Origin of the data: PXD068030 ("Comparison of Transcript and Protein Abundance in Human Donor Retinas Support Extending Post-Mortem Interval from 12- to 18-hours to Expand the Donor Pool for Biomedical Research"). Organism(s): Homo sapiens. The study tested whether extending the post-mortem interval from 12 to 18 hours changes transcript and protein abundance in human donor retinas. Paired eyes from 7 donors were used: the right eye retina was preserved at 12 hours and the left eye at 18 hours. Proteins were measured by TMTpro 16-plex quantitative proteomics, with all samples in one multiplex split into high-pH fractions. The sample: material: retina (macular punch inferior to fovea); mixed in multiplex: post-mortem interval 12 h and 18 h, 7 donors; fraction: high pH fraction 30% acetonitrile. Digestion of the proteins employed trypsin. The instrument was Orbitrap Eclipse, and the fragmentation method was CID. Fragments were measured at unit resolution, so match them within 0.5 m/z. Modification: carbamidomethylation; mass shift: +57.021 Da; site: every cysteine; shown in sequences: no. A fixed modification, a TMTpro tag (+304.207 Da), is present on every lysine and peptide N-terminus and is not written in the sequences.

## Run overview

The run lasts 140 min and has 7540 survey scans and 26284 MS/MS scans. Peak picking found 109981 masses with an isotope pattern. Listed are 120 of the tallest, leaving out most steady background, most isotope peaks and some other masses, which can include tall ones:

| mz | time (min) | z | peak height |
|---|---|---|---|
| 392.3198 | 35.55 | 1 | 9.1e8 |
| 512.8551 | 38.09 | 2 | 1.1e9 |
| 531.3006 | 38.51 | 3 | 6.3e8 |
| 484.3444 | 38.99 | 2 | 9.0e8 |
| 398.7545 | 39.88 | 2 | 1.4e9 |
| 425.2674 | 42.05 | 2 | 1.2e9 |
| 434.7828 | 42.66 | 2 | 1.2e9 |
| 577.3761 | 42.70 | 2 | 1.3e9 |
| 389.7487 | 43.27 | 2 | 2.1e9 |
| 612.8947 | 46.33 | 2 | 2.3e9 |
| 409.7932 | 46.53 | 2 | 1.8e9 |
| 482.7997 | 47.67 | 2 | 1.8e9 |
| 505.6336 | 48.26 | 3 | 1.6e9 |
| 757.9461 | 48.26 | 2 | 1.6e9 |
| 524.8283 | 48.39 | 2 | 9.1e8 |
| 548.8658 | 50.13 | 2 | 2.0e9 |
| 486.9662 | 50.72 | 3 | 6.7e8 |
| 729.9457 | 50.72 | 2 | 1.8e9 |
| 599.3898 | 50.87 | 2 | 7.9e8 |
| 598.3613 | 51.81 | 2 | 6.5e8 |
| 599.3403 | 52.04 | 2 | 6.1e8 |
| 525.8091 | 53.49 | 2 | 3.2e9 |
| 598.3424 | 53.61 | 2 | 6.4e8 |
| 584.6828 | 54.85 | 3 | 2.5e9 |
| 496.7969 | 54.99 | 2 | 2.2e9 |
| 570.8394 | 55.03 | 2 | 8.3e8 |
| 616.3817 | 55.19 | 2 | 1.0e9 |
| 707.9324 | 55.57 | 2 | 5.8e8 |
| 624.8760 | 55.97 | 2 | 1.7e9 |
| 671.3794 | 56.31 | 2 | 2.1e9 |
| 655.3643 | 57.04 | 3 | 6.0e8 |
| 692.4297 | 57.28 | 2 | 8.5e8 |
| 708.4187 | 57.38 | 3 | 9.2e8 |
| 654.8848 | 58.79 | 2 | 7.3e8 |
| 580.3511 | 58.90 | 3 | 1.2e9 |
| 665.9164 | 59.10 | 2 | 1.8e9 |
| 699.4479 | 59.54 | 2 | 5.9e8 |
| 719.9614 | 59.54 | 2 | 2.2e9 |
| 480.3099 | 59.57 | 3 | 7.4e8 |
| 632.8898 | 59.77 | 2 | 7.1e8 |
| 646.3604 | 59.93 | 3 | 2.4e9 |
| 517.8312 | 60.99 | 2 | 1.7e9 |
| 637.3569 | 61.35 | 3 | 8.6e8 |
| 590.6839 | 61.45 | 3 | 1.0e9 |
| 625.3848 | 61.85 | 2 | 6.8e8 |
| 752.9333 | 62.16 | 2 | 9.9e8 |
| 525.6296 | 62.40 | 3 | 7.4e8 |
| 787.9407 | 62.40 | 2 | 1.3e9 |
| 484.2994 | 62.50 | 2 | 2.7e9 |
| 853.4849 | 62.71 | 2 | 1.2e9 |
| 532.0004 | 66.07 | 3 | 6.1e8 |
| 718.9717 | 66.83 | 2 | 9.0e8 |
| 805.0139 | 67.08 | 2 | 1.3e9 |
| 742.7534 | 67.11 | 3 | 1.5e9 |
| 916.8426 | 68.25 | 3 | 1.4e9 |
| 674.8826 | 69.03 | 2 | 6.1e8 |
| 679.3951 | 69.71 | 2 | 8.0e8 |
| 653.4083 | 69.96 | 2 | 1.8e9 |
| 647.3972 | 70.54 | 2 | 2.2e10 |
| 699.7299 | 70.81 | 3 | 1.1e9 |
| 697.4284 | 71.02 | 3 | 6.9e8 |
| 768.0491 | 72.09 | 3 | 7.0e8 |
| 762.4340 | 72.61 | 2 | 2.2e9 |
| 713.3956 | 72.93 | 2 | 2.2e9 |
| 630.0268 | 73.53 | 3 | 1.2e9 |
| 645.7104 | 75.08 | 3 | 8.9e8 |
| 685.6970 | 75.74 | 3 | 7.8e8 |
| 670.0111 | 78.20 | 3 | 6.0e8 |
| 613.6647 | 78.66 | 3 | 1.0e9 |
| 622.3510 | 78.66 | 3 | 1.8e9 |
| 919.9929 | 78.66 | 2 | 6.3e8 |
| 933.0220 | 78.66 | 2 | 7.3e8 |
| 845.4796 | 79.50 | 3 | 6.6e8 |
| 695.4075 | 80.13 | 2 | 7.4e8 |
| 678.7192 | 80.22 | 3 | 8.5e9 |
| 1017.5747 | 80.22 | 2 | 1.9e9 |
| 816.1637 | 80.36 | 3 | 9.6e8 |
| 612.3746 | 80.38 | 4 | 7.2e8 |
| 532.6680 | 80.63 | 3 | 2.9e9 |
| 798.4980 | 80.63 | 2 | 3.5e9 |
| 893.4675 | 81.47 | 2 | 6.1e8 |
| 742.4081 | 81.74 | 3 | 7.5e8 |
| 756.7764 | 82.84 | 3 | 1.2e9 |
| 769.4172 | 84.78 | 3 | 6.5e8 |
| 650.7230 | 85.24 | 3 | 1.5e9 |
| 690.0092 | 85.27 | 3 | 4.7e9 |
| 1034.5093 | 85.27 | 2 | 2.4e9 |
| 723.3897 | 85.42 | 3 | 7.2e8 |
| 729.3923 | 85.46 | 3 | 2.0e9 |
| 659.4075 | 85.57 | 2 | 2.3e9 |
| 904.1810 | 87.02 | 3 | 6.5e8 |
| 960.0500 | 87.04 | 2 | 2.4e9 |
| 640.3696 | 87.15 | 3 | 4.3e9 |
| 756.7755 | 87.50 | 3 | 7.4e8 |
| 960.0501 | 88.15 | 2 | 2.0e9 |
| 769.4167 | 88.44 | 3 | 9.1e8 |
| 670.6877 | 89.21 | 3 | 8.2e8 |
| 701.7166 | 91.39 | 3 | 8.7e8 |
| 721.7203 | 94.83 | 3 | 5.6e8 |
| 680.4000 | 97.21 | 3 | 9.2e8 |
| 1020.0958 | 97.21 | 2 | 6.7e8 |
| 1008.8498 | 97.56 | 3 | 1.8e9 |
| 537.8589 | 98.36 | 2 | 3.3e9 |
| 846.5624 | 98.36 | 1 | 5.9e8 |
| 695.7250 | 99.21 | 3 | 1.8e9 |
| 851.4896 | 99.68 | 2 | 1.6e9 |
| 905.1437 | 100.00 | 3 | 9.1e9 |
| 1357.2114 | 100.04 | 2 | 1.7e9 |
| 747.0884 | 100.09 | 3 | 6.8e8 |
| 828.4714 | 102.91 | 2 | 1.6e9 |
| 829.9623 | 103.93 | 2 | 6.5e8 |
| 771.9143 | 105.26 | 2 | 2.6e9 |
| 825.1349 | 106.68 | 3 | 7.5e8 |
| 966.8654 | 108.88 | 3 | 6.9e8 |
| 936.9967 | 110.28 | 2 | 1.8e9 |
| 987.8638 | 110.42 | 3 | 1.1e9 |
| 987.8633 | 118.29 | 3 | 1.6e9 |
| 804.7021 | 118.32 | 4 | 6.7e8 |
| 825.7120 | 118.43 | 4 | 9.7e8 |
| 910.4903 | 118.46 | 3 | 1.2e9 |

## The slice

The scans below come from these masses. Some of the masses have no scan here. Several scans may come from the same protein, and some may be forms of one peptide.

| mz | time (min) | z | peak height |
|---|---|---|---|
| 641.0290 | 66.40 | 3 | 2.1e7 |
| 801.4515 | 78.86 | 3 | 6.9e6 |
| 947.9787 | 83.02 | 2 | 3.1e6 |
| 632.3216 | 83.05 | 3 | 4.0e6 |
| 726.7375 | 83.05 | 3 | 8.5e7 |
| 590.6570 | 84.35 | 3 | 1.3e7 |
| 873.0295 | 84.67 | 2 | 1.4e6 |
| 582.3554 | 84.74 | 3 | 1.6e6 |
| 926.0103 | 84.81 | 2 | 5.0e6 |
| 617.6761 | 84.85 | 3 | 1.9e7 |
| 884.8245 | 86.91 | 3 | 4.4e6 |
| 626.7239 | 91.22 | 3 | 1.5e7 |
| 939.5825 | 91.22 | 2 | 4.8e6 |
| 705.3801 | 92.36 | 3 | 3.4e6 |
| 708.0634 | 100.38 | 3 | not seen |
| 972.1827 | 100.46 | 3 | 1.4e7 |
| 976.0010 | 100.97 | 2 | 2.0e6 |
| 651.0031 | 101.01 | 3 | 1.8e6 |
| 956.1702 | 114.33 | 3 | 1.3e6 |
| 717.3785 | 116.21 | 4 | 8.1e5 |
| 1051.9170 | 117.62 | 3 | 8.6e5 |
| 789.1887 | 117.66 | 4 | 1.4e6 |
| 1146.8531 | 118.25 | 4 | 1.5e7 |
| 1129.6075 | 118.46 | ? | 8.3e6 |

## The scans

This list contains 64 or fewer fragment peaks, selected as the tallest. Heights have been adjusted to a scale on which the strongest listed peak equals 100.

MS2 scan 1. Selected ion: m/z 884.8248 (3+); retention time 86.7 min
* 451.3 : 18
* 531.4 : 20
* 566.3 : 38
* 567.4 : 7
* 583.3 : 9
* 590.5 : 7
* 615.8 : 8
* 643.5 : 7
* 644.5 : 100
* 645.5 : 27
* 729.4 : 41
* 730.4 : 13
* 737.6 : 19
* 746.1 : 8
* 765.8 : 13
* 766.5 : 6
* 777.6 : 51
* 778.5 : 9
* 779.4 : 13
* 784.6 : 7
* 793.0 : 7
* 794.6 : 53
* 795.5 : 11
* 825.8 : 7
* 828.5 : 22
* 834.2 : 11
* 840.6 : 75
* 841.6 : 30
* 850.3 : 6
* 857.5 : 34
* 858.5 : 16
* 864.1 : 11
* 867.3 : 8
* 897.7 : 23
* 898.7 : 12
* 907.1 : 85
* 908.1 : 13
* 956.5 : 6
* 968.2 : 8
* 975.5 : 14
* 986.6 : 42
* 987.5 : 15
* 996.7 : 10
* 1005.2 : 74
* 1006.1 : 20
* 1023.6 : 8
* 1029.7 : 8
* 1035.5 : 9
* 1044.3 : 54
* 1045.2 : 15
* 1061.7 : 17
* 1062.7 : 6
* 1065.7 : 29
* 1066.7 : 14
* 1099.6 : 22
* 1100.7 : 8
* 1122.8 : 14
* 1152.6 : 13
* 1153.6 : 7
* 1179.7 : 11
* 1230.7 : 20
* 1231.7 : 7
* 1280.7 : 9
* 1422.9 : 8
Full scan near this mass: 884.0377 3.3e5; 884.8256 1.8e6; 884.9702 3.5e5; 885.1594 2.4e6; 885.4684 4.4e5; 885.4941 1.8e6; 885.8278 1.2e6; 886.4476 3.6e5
Assigned peaks:
451.3  y1 +K
566.3  y2 +D
729.4  y3 +Y
857.5  y4 +Q
986.6  y5 +E
1099.6  y6 +L
1230.7  y7 +M
737.6  y9²⁺ +N(+0.98)Q
765.8  y10²⁺ +G
794.6  y11²⁺ +G
907.1  y14²⁺ +GPA
956.5  y15²⁺ +V
1005.2  y16²⁺ +P
1061.7  y17²⁺ +L
531.4  b2 +LI
644.5  b3 +L
840.6  b5 +PV
1065.7  b8 +GPA
1122.8  b9 +G
1179.7  b10 +G
590.5  b10²⁺
1422.9  b12 +N(+0.98)Q
777.6  b13²⁺ +M
834.2  b14²⁺ +L
1044.3  b17²⁺ +EQY
567.4  y2 iso1
645.5  b3 iso1
730.4  y3 iso1
841.6  b5 iso1
858.5  y4 iso1
987.5  y5 iso1
1066.7  b8 iso1
1100.7  y6 iso1
1231.7  y7 iso1
Putative peptide: LILPVGPAGGN(+0.98)QMLEQYDK 70%; or LILPVGPAGGNQ(+0.98)MLEQYDK 25%
The peaks do not settle the modification site.
Protein: Protein-L-isoaspartate(D-aspartate) O-methyltransferase (PCMT1, P22061)

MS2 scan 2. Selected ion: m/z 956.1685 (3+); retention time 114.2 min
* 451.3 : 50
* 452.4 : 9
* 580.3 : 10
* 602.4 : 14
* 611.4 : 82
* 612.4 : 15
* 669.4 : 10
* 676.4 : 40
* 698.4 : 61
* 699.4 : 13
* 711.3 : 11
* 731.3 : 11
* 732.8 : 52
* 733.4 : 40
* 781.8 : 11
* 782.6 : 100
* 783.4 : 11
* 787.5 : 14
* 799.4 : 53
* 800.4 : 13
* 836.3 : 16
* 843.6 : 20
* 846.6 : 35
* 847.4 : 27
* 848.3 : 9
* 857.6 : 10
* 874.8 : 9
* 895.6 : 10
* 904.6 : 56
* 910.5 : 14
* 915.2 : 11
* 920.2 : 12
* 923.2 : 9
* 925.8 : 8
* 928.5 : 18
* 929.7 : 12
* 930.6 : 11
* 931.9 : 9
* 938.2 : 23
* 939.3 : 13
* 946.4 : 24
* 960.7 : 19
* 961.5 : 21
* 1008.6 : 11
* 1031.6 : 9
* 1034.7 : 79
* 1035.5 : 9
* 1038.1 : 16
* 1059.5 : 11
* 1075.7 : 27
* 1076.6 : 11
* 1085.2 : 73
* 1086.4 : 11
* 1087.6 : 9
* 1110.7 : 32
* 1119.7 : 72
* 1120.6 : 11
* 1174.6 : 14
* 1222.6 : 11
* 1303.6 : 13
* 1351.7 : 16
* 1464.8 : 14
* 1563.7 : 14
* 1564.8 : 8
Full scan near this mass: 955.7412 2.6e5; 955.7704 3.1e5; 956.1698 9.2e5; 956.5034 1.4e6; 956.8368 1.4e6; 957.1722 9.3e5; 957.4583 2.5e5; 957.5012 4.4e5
Assigned peaks:
451.3  y1 +K
611.4  y2 +C
698.4  y3 +S
799.4  y4 +T
946.4  y5 +F
1059.5  y6 +I
1174.6  y7 +D
1303.6  y8 +E
602.4  b3 +LAL
733.4  b4 +M
846.6  b5 +L
1075.7  b7 +ND
1222.6  b8 +M(+15.99)
1351.7  b9 +E
676.4  b9²⁺
1464.8  b10 +L
732.8  b10²⁺
782.6  b11²⁺ +V
904.6  b13²⁺ +ED
961.5  b14²⁺ +I
1034.7  b15²⁺ +F
1085.2  b16²⁺ +T
928.5  y5-H2O
895.6  b13-H2O²⁺
1119.7  b17-H2O²⁺
452.4  y1 iso1
612.4  y2 iso1
699.4  y3 iso1
800.4  y4 iso1
929.7  y5-H2O iso1
1076.6  b7 iso1
Putative peptide: LALMLNDM(+15.99)ELVEDIFTSCK 98%
Protein: 26S proteasome non-ATPase regulatory subunit 2 (PSMD2, Q13200)

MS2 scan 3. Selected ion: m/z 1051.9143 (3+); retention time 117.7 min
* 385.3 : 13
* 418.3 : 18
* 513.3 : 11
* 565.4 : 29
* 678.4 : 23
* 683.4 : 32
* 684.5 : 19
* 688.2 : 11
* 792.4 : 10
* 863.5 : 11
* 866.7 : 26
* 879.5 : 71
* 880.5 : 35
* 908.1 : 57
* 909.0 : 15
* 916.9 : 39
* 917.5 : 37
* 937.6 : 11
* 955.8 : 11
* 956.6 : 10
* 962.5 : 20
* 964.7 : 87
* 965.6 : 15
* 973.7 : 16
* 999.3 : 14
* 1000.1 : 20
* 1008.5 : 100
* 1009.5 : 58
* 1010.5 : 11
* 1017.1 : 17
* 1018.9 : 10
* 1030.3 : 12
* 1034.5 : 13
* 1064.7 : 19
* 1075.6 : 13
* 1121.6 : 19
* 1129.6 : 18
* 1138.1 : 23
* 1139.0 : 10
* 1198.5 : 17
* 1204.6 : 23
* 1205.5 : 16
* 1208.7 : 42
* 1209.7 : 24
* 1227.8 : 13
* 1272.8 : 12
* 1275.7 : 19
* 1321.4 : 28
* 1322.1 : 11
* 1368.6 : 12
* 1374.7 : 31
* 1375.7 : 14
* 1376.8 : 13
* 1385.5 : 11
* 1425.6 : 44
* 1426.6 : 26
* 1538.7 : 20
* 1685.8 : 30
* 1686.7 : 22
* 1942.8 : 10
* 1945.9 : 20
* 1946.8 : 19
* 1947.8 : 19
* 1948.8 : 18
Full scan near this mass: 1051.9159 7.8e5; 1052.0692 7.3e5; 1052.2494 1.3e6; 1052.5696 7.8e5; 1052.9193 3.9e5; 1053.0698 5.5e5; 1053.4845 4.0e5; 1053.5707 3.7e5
Assigned peaks:
385.3  y3 +PIR
513.3  y4 +Q
683.4  y6 +GL
879.5  y8 +PV
1008.5  y9 +E
1121.6  y10 +I
1208.7  y11 +S
792.4  b5
863.5  b6 +A
962.5  b7 +V
1075.6  b8 +L
1204.6  b9 +E
1275.7  b10 +A
1374.7  b11 +V
866.7  b14²⁺ +ENN
916.9  b15²⁺ +T
1945.9  b16 +L
973.7  b16²⁺
1017.1  b17²⁺ +S
1138.1  b19²⁺ +IE
1321.4  b23²⁺
1385.5  b24²⁺ +Q
908.1  b15-H2O²⁺
964.7  b16-H2O²⁺
1064.7  b18-H2O²⁺
880.5  y8 iso1
1009.5  y9 iso1
1205.5  b9 iso1
1209.7  y11 iso1
1375.7  b11 iso1
1946.8  b16 iso1
Putative peptide: SELASAVLEAVENNTLSIEPVGLQPIR 99%
Protein: Rab-3A-interacting protein (RAB3IP, Q96QF0)

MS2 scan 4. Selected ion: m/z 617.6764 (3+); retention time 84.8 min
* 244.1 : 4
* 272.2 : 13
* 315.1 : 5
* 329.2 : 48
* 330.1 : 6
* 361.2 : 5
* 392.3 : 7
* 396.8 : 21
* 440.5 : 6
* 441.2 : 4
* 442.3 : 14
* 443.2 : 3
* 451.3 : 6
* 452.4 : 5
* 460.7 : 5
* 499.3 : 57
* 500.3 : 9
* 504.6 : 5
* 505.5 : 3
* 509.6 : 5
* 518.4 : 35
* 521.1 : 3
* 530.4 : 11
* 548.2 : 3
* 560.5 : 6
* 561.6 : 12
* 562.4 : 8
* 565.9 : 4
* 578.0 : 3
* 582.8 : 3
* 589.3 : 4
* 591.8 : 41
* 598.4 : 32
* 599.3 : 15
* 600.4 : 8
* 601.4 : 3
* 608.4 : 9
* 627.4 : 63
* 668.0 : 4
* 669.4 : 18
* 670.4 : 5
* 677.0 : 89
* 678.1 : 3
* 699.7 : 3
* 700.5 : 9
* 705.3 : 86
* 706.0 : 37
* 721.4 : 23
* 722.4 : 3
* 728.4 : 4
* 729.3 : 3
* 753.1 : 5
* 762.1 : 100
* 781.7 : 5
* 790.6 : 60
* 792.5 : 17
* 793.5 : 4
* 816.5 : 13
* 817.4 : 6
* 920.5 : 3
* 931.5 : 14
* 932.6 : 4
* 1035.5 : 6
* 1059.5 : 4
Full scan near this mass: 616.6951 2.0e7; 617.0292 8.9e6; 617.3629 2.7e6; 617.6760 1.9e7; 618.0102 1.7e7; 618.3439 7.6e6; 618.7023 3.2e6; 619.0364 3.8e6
Assigned peaks:
272.2  y2 +PR
329.2  y3 +G
442.3  y4 +L
499.3  y5 +G
598.4  y6 +V
669.4  y7 +A
816.5  y8 +F
931.5  y9 +D
1059.5  y10 +Q
530.4  y10²⁺
565.9  y11²⁺ +A
608.4  b3 +MTA
721.4  b4 +L
792.5  b5 +A
396.8  b5²⁺
920.5  b6 +Q
1035.5  b7 +D
518.4  b7²⁺
591.8  b8²⁺ +F
627.4  b9²⁺ +A
677.0  b10²⁺ +V
705.3  b11²⁺ +G
762.1  b12²⁺ +L
790.6  b13²⁺ +G
582.8  b8-H2O²⁺
443.2  y4 iso1
500.3  y5 iso1
599.3  y6 iso1
670.4  y7 iso1
722.4  b4 iso1
793.5  b5 iso1
817.4  y8 iso1
932.6  y9 iso1
Putative peptide: MTALAQDFAVGLGPR 99%
Protein: Carnitine O-palmitoyltransferase 1, liver isoform (CPT1A, P50416)

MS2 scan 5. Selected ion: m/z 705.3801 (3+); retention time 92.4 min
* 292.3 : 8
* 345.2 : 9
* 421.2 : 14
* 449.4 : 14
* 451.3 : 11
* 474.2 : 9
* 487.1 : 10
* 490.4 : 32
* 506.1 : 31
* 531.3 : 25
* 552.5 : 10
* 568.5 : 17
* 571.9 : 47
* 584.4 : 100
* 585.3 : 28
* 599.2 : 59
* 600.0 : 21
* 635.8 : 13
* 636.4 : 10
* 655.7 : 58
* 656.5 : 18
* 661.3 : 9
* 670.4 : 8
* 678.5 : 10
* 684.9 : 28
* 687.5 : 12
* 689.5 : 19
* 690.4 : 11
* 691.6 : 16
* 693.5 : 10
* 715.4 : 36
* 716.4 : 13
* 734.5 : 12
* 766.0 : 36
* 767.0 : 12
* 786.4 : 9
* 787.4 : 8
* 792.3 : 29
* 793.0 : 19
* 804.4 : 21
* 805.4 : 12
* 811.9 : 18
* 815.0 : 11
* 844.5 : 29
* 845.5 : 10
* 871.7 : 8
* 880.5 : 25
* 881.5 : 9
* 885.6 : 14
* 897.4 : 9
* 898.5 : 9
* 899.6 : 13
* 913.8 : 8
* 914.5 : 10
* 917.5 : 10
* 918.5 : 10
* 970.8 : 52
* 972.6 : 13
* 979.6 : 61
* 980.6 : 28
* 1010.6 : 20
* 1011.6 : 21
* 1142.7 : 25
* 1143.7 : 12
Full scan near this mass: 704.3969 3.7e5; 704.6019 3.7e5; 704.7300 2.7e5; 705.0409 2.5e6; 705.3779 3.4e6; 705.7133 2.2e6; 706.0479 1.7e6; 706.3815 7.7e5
Assigned peaks:
584.4  y5
715.4  y6 +M
844.5  y7 +E
972.6  y8 +Q
568.5  y9²⁺ +Y
531.3  b2 +LL
678.5  b3 +F
880.5  b5 +SD
979.6  b6 +V
490.4  b6²⁺
1142.7  b7 +Y
571.9  b7²⁺
635.8  b8²⁺ +Q
766.0  b10²⁺ +EM
970.8  b14²⁺
691.6  b9-H2O²⁺
585.3  y5 iso1
716.4  y6 iso1
845.5  y7 iso1
881.5  b5 iso1
980.6  b6 iso1
1143.7  b7 iso1
Putative peptide: LLFSDVYQEMPAQLR 99%
Protein: 2-oxoisovalerate dehydrogenase subunit alpha, mitochondrial (BCKDHA, P12694)

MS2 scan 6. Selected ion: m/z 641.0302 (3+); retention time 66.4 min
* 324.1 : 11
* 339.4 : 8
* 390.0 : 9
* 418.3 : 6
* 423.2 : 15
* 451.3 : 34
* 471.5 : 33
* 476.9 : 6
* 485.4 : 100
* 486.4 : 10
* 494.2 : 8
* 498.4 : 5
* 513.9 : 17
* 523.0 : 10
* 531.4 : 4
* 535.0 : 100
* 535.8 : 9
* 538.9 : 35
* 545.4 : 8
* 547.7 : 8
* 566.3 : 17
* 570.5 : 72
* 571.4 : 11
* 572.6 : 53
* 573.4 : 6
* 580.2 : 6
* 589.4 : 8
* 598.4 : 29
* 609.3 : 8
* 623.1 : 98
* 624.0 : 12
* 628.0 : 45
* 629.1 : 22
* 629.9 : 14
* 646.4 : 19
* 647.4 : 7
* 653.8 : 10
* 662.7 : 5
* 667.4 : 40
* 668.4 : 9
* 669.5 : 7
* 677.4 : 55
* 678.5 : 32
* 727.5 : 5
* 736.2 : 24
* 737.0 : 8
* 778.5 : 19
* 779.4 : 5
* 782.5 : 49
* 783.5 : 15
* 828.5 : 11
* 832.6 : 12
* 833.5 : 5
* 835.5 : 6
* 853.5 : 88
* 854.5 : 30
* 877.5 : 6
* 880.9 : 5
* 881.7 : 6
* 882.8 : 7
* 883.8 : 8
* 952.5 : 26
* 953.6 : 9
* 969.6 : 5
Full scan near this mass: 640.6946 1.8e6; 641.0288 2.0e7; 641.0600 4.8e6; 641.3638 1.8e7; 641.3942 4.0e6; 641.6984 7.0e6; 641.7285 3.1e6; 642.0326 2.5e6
Assigned peaks:
451.3  y1 +K
566.3  y2 +D
667.4  y3 +T
782.5  y4 +N(+0.98)
853.5  y5 +A
952.5  y6 +V
545.4  y7²⁺ +H
418.3  b1 +I
531.4  b2 +L
646.4  b3 +D
832.6  b4 +W
969.6  b5 +H
485.4  b5²⁺
535.0  b6²⁺ +V
570.5  b7²⁺ +A
628.0  b8²⁺ +N(+0.98)
736.2  b10²⁺ +TD
835.5  y5-H2O
647.4  b3 iso1
668.4  y3 iso1
783.5  y4 iso1
833.5  b4 iso1
854.5  y5 iso1
953.6  y6 iso1
Putative peptide: ILDWHVAN(+0.98)TDK 99%
Protein: Transaldolase (TALDO1, P37837)

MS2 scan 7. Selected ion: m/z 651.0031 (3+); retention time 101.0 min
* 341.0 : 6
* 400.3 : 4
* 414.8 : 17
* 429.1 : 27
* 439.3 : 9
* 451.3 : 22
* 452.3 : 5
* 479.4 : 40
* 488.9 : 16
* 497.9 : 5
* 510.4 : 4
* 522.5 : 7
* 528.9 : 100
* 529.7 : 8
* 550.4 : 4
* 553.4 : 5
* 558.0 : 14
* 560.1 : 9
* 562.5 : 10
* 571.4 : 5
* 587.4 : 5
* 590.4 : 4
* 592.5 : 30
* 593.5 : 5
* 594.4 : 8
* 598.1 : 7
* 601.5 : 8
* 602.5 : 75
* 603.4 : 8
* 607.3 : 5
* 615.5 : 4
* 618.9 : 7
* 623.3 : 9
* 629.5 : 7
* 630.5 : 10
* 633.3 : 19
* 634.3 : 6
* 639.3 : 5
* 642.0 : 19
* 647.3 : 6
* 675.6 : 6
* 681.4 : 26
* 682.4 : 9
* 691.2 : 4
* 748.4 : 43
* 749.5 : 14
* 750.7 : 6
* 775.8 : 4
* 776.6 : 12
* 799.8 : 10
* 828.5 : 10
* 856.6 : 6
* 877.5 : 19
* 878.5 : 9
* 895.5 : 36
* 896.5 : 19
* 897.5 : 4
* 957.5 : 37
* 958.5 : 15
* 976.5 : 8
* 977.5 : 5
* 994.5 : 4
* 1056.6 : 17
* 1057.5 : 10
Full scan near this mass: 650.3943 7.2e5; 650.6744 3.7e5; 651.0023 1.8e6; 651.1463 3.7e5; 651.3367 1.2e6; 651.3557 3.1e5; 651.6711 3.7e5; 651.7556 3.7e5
Assigned peaks:
451.3  y3 +FER
550.4  y4 +V
647.3  y5 +P
748.4  y6 +T
895.5  y7 +F
994.5  y8 +V
497.9  y8²⁺
562.5  y9²⁺ +E
681.4  b3 +DNF
828.5  b4 +F
957.5  b5 +E
479.4  b5²⁺
1056.6  b6 +V
528.9  b6²⁺
602.5  b7²⁺ +F
629.5  y5-H2O
877.5  y7-H2O
439.3  y7-H2O²⁺
976.5  y8-H2O
488.9  y8-H2O²⁺
452.3  y3 iso1
682.4  b3 iso1
749.5  y6 iso1
878.5  y7-H2O iso1
896.5  y7 iso1
958.5  b5 iso1
1057.5  b6 iso1
Putative peptide: DNFFEVFTPVFER 99%
Protein: DnaJ homolog subfamily C member 2 (DNAJC2, Q99543)

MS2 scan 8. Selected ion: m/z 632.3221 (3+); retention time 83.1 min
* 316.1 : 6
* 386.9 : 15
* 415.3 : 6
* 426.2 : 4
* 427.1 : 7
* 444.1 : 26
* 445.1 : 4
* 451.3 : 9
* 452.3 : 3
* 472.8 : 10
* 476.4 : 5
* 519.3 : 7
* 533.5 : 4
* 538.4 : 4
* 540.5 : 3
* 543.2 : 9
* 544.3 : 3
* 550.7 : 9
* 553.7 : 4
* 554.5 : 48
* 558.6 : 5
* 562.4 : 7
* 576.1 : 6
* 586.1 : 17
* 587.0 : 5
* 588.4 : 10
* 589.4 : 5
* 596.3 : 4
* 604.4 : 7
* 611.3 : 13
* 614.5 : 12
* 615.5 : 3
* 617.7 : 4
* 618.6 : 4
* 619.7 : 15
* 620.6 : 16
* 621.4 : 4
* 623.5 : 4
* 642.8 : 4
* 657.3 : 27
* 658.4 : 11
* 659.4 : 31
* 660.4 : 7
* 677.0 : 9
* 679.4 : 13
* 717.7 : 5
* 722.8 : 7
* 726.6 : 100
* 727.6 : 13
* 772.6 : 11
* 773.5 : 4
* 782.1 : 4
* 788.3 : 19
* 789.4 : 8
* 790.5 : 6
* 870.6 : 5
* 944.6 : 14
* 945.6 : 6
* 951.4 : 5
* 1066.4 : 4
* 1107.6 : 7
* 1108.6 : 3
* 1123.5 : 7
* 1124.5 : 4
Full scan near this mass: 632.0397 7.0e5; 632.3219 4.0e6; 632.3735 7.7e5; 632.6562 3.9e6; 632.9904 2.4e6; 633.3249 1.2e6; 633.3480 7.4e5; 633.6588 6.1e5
Assigned peaks:
316.1  y2 +CH
444.1  y3 +Q
543.2  y4 +V
657.3  y5 +N
788.3  y6 +M
951.4  y7 +Y
476.4  y7²⁺
1066.4  y8 +D
1123.5  y9 +G
562.4  y9²⁺
588.4  b3 +GLL
659.4  b4 +A
772.6  b5 +L
386.9  b5²⁺
944.6  b7 +GD
472.8  b7²⁺
1107.6  b8 +Y
554.5  b8²⁺
619.7  b9²⁺ +M
677.0  b10²⁺ +N
726.6  b11²⁺ +V
870.6  b13²⁺ +QC
426.2  y3-H2O
445.1  y3 iso1
544.3  y4 iso1
589.4  b3 iso1
658.4  y5 iso1
660.4  b4 iso1
773.5  b5 iso1
789.4  y6 iso1
945.6  b7 iso1
1108.6  b8 iso1
1124.5  y9 iso1
Putative peptide: GLLALGDYMNVQCH 99%
Protein: Eukaryotic initiation factor 4A-III (EIF4A3, P38919)

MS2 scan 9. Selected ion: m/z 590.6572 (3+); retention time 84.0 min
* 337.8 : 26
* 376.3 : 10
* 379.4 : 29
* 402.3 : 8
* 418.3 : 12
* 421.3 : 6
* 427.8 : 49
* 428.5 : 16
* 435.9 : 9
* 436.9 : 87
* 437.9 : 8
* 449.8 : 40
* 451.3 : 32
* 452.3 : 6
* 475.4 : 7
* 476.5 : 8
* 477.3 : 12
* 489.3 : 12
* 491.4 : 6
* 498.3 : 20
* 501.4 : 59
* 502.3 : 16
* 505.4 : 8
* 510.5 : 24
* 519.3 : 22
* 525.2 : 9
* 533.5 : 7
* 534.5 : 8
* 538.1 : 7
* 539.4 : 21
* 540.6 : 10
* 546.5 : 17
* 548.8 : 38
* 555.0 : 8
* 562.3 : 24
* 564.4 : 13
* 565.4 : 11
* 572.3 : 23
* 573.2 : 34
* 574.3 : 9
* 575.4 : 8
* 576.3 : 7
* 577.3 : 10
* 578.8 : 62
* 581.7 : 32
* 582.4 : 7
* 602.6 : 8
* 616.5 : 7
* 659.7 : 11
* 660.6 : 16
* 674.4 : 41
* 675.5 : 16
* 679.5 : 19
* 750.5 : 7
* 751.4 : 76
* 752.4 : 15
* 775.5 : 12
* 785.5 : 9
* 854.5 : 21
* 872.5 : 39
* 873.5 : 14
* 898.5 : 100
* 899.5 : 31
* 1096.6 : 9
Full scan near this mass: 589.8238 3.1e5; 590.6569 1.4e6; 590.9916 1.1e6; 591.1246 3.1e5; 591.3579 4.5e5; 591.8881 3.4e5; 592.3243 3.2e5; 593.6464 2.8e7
Assigned peaks:
421.3  y3 +VFR
577.3  y5 +GV
674.4  y6 +P
337.8  y6²⁺
775.5  y7 +T
872.5  y8 +P
436.9  y8²⁺
510.5  y9²⁺ +F
616.5  y11²⁺ +PD
539.4  b2 +SF
751.4  b4 +PD
898.5  b5 +F
498.3  b6²⁺ +P
1096.6  b7 +T
548.8  b7²⁺
379.4  y7-H2O²⁺
854.5  y8-H2O
489.3  b6-H2O²⁺
540.6  b2 iso1
752.4  b4 iso1
873.5  y8 iso1
899.5  b5 iso1
Putative peptide: SFPDFPTPGVVFR 99%
Protein: Adenine phosphoribosyltransferase (APRT, P07741)

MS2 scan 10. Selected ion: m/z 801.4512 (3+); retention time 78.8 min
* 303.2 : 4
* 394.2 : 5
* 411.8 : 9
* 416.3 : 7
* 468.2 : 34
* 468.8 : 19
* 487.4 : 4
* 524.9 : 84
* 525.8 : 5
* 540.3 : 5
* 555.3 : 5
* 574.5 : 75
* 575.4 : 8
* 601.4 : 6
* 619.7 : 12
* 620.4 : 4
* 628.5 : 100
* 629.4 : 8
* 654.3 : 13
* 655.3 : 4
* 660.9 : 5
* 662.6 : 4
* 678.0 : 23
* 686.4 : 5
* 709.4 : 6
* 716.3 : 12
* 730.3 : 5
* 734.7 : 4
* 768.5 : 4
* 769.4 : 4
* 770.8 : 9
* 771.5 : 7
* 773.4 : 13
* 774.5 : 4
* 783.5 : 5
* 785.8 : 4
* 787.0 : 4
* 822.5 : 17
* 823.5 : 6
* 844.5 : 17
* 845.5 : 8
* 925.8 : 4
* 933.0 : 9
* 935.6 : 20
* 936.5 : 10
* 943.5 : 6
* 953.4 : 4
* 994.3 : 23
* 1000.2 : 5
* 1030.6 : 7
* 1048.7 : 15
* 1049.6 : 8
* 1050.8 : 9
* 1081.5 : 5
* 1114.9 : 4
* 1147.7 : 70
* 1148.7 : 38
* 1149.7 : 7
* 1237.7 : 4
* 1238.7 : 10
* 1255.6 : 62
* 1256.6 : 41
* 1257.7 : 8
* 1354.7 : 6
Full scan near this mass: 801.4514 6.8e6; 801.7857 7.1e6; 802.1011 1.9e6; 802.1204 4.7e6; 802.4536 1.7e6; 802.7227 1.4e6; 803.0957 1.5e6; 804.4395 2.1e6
Assigned peaks:
303.2  y2 +QR
416.3  y3 +L
487.4  y4 +A
601.4  y5 +N
716.3  y6 +D
844.5  y7 +Q
943.5  y8 +V
1030.6  y9 +S
1255.6  y11 +PQ
628.5  y11²⁺
1354.7  y12 +V
555.3  b2 +SY
709.4  b4 +PG
822.5  b5 +L
411.8  b5²⁺
935.6  b6 +L
468.2  b6²⁺
1048.7  b7 +I
524.9  b7²⁺
1147.7  b8 +V
574.5  b8²⁺
994.3  b16²⁺
1050.8  b17²⁺ +L
1237.7  y11-H2O
1238.7  y11-NH3
678.0  y12²⁺ or b10-H2O²⁺
823.5  b5 iso1
845.5  y7 iso1
936.5  b6 iso1
1049.6  b7 iso1
1148.7  b8 iso1
1256.6  y11 iso1
Putative peptide: SYPGLLIVPQSVQDNALQR 99%
Protein: Myotubularin-related protein 5 (SBF1, O95248)

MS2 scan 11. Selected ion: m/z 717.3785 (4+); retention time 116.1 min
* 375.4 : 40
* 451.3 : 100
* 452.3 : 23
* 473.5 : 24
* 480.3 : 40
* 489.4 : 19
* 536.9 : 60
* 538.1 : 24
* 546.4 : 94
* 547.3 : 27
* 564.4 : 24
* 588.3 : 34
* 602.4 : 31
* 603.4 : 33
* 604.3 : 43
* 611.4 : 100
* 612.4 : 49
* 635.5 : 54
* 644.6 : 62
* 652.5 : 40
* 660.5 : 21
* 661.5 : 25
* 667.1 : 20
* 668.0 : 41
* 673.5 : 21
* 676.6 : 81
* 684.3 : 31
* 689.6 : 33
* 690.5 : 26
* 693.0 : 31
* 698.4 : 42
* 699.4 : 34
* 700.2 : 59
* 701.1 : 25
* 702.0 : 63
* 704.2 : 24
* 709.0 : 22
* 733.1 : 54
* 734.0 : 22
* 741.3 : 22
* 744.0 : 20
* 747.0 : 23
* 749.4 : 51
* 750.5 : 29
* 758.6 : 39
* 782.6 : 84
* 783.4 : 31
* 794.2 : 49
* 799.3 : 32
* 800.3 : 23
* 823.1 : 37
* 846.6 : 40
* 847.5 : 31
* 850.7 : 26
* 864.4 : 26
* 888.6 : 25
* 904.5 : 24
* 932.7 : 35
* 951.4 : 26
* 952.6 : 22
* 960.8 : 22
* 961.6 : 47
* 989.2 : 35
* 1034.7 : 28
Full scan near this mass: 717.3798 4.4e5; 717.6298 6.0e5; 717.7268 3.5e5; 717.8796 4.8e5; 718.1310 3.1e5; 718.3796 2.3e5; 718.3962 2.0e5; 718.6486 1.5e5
Same neutral mass as scan 2, in a different charge state, but 2 min later. A modification may sit on another residue here, which would move the fragments between the two sites. Shared peaks include scan 2's b10²⁺, b11²⁺, b13²⁺, b15²⁺, y1, y2, y3 and y4.
Assigned peaks:
451.3  y1 +K
611.4  y2 +C
698.4  y3 +S
799.3  y4 +T
702.0  y9²⁺
758.6  y10²⁺ +L
823.1  y11²⁺ +E
888.6  y12²⁺ +M
489.4  b2 +LA
602.4  b3 +L
749.4  b4 +M(+15.99)
676.6  b9²⁺
733.1  b10²⁺ +L
782.6  b11²⁺ +V
904.5  b13²⁺ +ED
1034.7  b15²⁺ +IF
452.3  y1 iso1
612.4  y2 iso1
750.5  b4 iso1
Putative peptide: LALM(+15.99)LNDMELVEDIFTSCK 95%
Protein: 26S proteasome non-ATPase regulatory subunit 2 (PSMD2, Q13200)

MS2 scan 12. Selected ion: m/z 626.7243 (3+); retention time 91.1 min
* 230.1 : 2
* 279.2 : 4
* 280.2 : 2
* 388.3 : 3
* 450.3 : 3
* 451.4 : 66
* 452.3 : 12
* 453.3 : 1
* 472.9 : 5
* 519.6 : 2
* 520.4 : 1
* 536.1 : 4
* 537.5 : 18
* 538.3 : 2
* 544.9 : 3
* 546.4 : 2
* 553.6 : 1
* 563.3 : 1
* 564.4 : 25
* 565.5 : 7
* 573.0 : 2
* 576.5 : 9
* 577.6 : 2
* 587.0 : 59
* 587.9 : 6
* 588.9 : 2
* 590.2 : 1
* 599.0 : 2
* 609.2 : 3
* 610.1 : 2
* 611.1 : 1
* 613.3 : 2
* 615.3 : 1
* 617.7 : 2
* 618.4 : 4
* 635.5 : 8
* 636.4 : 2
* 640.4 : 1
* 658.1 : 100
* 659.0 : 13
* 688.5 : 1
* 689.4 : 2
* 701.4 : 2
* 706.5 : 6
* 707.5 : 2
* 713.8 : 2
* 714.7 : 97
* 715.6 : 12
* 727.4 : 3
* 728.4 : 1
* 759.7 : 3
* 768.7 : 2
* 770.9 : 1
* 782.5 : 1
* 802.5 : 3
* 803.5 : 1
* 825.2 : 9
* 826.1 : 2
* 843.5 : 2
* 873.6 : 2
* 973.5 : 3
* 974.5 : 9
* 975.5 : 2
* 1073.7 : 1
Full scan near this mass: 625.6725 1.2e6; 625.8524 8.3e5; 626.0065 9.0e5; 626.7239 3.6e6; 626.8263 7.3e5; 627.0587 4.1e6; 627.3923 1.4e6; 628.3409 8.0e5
Assigned peaks:
451.4  y1 +K
564.4  y2 +L
635.5  y3 +A
706.5  y4 +A
873.6  b5
472.9  b6²⁺ +A
537.5  b7²⁺ +E
587.0  b8²⁺ +V
658.1  b10²⁺ +AA
714.7  b11²⁺ +L
546.4  y2-H2O
618.4  y3-NH3
689.4  y4-NH3
727.4  b4-H2O
452.3  y1 iso1
565.5  y2 iso1
636.4  y3 iso1
707.5  y4 iso1
728.4  b4-H2O iso1
Putative peptide: IDVLQAEVAALK 98%
Protein: Rab-3A-interacting protein (RAB3IP, Q96QF0)

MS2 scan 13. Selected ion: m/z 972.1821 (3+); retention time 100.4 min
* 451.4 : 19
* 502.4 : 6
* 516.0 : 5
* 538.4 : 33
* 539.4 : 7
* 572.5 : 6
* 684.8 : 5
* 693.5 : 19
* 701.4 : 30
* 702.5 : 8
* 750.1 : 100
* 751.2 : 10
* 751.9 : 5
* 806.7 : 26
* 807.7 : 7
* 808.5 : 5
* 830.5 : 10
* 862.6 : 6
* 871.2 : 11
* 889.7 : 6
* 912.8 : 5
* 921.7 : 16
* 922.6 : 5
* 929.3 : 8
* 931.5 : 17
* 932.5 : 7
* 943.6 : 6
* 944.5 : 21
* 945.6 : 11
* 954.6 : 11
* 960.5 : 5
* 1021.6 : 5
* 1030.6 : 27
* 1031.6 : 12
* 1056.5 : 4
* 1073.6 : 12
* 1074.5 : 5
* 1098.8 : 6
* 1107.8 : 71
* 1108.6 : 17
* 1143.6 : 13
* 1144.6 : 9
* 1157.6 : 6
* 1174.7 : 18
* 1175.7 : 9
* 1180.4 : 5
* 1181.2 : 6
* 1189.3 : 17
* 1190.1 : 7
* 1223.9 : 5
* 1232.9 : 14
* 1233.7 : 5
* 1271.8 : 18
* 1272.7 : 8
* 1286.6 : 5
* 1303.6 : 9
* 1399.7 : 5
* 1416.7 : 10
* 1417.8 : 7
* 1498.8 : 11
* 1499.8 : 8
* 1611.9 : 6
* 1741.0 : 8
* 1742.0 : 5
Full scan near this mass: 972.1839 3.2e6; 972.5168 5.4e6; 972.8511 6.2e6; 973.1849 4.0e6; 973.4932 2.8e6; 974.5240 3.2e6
Assigned peaks:
451.4  y1 +K
538.4  y2 +S
701.4  y3 +Y
830.5  y4 +E
944.5  y5 +N
1073.6  y6 +E
1174.7  y7 +T
1303.6  y8 +E
1416.7  y9 +L
931.5  b5
1030.6  b6 +V
1143.6  b7 +L
1271.8  b8 +Q
693.5  b9²⁺ +N
1498.8  b10 +I
750.1  b10²⁺
1611.9  b11 +L
806.7  b11²⁺
1741.0  b12 +E
871.2  b12²⁺
921.7  b13²⁺ +T
1107.8  b16²⁺ +ENE
1189.3  b17²⁺ +Y
1232.9  b18²⁺ +S
1056.5  y6-NH3
1157.6  y7-NH3
1286.6  y8-NH3
1399.7  y9-NH3
539.4  y2 iso1
702.5  y3 iso1
932.5  b5 iso1
945.6  y5 iso1
1031.6  b6 iso1
1074.5  y6 iso1
1144.6  b7 iso1
1175.7  y7 iso1
1272.7  b8 iso1
1417.8  y9 iso1
1499.8  b10 iso1
1742.0  b12 iso1
Putative peptide: SYYNVVLQNILETENEYSK 99%
Protein: Rho guanine nucleotide exchange factor 7 (ARHGEF7, Q14155)

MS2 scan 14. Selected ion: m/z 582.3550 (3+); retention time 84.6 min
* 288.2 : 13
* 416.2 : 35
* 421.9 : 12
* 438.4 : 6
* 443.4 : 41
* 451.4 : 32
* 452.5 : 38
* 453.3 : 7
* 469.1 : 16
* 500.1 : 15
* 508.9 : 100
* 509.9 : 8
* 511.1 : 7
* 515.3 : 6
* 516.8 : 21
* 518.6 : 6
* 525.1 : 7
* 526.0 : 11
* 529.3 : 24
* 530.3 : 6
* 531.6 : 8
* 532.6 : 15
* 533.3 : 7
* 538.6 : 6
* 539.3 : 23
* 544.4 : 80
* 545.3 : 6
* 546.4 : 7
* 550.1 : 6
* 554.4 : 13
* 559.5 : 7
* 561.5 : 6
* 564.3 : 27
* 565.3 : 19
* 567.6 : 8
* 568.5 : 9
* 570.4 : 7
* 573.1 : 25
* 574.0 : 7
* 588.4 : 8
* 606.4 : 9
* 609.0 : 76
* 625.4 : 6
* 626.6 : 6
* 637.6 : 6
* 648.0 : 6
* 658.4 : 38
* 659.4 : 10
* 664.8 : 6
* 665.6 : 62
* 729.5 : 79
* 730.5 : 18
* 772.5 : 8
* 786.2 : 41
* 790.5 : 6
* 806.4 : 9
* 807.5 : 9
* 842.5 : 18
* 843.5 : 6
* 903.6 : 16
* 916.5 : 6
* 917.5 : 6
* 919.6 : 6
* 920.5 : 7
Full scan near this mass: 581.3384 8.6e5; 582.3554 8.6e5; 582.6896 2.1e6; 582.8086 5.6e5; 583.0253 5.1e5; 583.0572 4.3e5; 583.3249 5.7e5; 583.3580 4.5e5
Assigned peaks:
288.2  y2 +LR
416.2  y3 +Q
529.3  y4 +L
658.4  y5 +E
842.5  y7 +LA
421.9  y7²⁺
570.4  y10²⁺ +PSI
606.4  b3 +TLS
790.5  b5 +PS
903.6  b6 +I
452.5  b6²⁺
508.9  b7²⁺ +L
544.4  b8²⁺ +A
609.0  b9²⁺ +E
665.6  b10²⁺ +L
786.2  b12²⁺ +QL
588.4  b3-H2O
772.5  b5-H2O
443.4  b6-H2O²⁺
500.1  b7-H2O²⁺
729.5  y6 or b11²⁺
530.3  y4 iso1
659.4  y5 iso1
843.5  y7 iso1
Putative peptide: TLSPSILAELQLR 99%
Protein: Serine protease HTRA2, mitochondrial (HTRA2, O43464)

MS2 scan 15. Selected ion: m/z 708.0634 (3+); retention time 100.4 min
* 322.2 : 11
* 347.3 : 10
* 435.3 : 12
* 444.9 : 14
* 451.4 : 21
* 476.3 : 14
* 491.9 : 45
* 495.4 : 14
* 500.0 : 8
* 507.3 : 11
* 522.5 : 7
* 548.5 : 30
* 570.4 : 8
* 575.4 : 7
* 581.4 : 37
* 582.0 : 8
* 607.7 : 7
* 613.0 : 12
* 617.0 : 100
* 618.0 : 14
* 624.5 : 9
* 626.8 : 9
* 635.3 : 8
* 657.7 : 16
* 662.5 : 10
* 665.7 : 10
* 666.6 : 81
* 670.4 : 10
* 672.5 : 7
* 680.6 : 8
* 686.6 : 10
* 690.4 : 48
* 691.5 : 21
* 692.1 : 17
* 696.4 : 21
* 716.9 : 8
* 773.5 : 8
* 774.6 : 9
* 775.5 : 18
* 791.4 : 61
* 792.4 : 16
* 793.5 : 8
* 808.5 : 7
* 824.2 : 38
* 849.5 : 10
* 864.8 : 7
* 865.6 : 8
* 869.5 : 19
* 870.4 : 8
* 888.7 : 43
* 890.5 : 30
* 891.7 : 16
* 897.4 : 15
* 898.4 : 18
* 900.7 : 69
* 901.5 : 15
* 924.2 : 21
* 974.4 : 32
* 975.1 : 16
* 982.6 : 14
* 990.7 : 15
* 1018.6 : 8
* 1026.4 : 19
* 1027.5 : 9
Assigned peaks:
347.3  y3 +ATR
476.3  y4 +E
575.4  y5 +V
690.4  y6 +D
791.4  y7 +T
890.5  y8 +V
1018.6  y10 +GA
662.5  b3 +MLL
775.5  b4 +L
581.4  b8²⁺
617.0  b9²⁺ +A
666.6  b10²⁺ +V
716.9  b11²⁺ +T
774.6  b12²⁺ +D
824.2  b13²⁺ +V
924.2  b15²⁺ +EA
974.4  b16²⁺ +T
672.5  y6-H2O
773.5  y7-H2O
888.7  b14²⁺ or b5
691.5  y6 iso1
792.4  y7 iso1
891.7  y8 iso1
Putative peptide: MLLLLTDGAVTDVEATR 99%
Protein: Copine-1 (CPNE1, Q99829)

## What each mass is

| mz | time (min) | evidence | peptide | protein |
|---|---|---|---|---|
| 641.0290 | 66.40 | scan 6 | ILDWHVAN(+0.98)TDK | TALDO1 |
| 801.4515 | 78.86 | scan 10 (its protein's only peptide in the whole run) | SYPGLLIVPQSVQDNALQR | SBF1 (rests on one peptide) |
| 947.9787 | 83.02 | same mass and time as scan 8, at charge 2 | GLLALGDYMNVQCH | EIF4A3 |
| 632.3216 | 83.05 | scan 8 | GLLALGDYMNVQCH | EIF4A3 |
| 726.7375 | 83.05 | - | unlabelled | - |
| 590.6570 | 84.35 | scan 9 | SFPDFPTPGVVFR | APRT |
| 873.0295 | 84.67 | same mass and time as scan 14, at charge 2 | TLSPSILAELQLR | HTRA2 |
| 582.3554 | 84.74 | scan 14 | TLSPSILAELQLR | HTRA2 |
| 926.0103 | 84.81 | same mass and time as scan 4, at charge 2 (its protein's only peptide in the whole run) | MTALAQDFAVGLGPR | CPT1A (rests on one peptide) |
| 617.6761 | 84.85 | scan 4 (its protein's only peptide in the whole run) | MTALAQDFAVGLGPR | CPT1A (rests on one peptide) |
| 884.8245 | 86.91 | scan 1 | LILPVGPAGGN(+0.98)QMLEQYDK (site uncertain) | PCMT1 |
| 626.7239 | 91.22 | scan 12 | IDVLQAEVAALK | RAB3IP |
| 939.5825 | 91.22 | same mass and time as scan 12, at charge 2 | IDVLQAEVAALK | RAB3IP |
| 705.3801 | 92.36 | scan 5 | LLFSDVYQEMPAQLR | BCKDHA |
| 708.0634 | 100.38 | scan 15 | MLLLLTDGAVTDVEATR | CPNE1 |
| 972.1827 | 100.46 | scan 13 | SYYNVVLQNILETENEYSK | ARHGEF7 |
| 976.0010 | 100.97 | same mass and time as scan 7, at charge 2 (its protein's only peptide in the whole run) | DNFFEVFTPVFER | DNAJC2 (rests on one peptide) |
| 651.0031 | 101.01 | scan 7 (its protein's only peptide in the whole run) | DNFFEVFTPVFER | DNAJC2 (rests on one peptide) |
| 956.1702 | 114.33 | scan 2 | LALMLNDM(+15.99)ELVEDIFTSCK | PSMD2 |
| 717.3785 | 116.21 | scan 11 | LALM(+15.99)LNDMELVEDIFTSCK | PSMD2 |
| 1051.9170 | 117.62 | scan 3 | SELASAVLEAVENNTLSIEPVGLQPIR | RAB3IP |
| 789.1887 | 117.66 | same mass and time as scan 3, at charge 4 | SELASAVLEAVENNTLSIEPVGLQPIR | RAB3IP |
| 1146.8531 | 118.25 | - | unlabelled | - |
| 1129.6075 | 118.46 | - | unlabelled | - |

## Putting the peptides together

- Scans 3 and 12: 2 peptides of Rab-3A-interacting protein (RAB3IP, Q96QF0). These scans cover residues 245-256 and 354-380 of its 476 residues.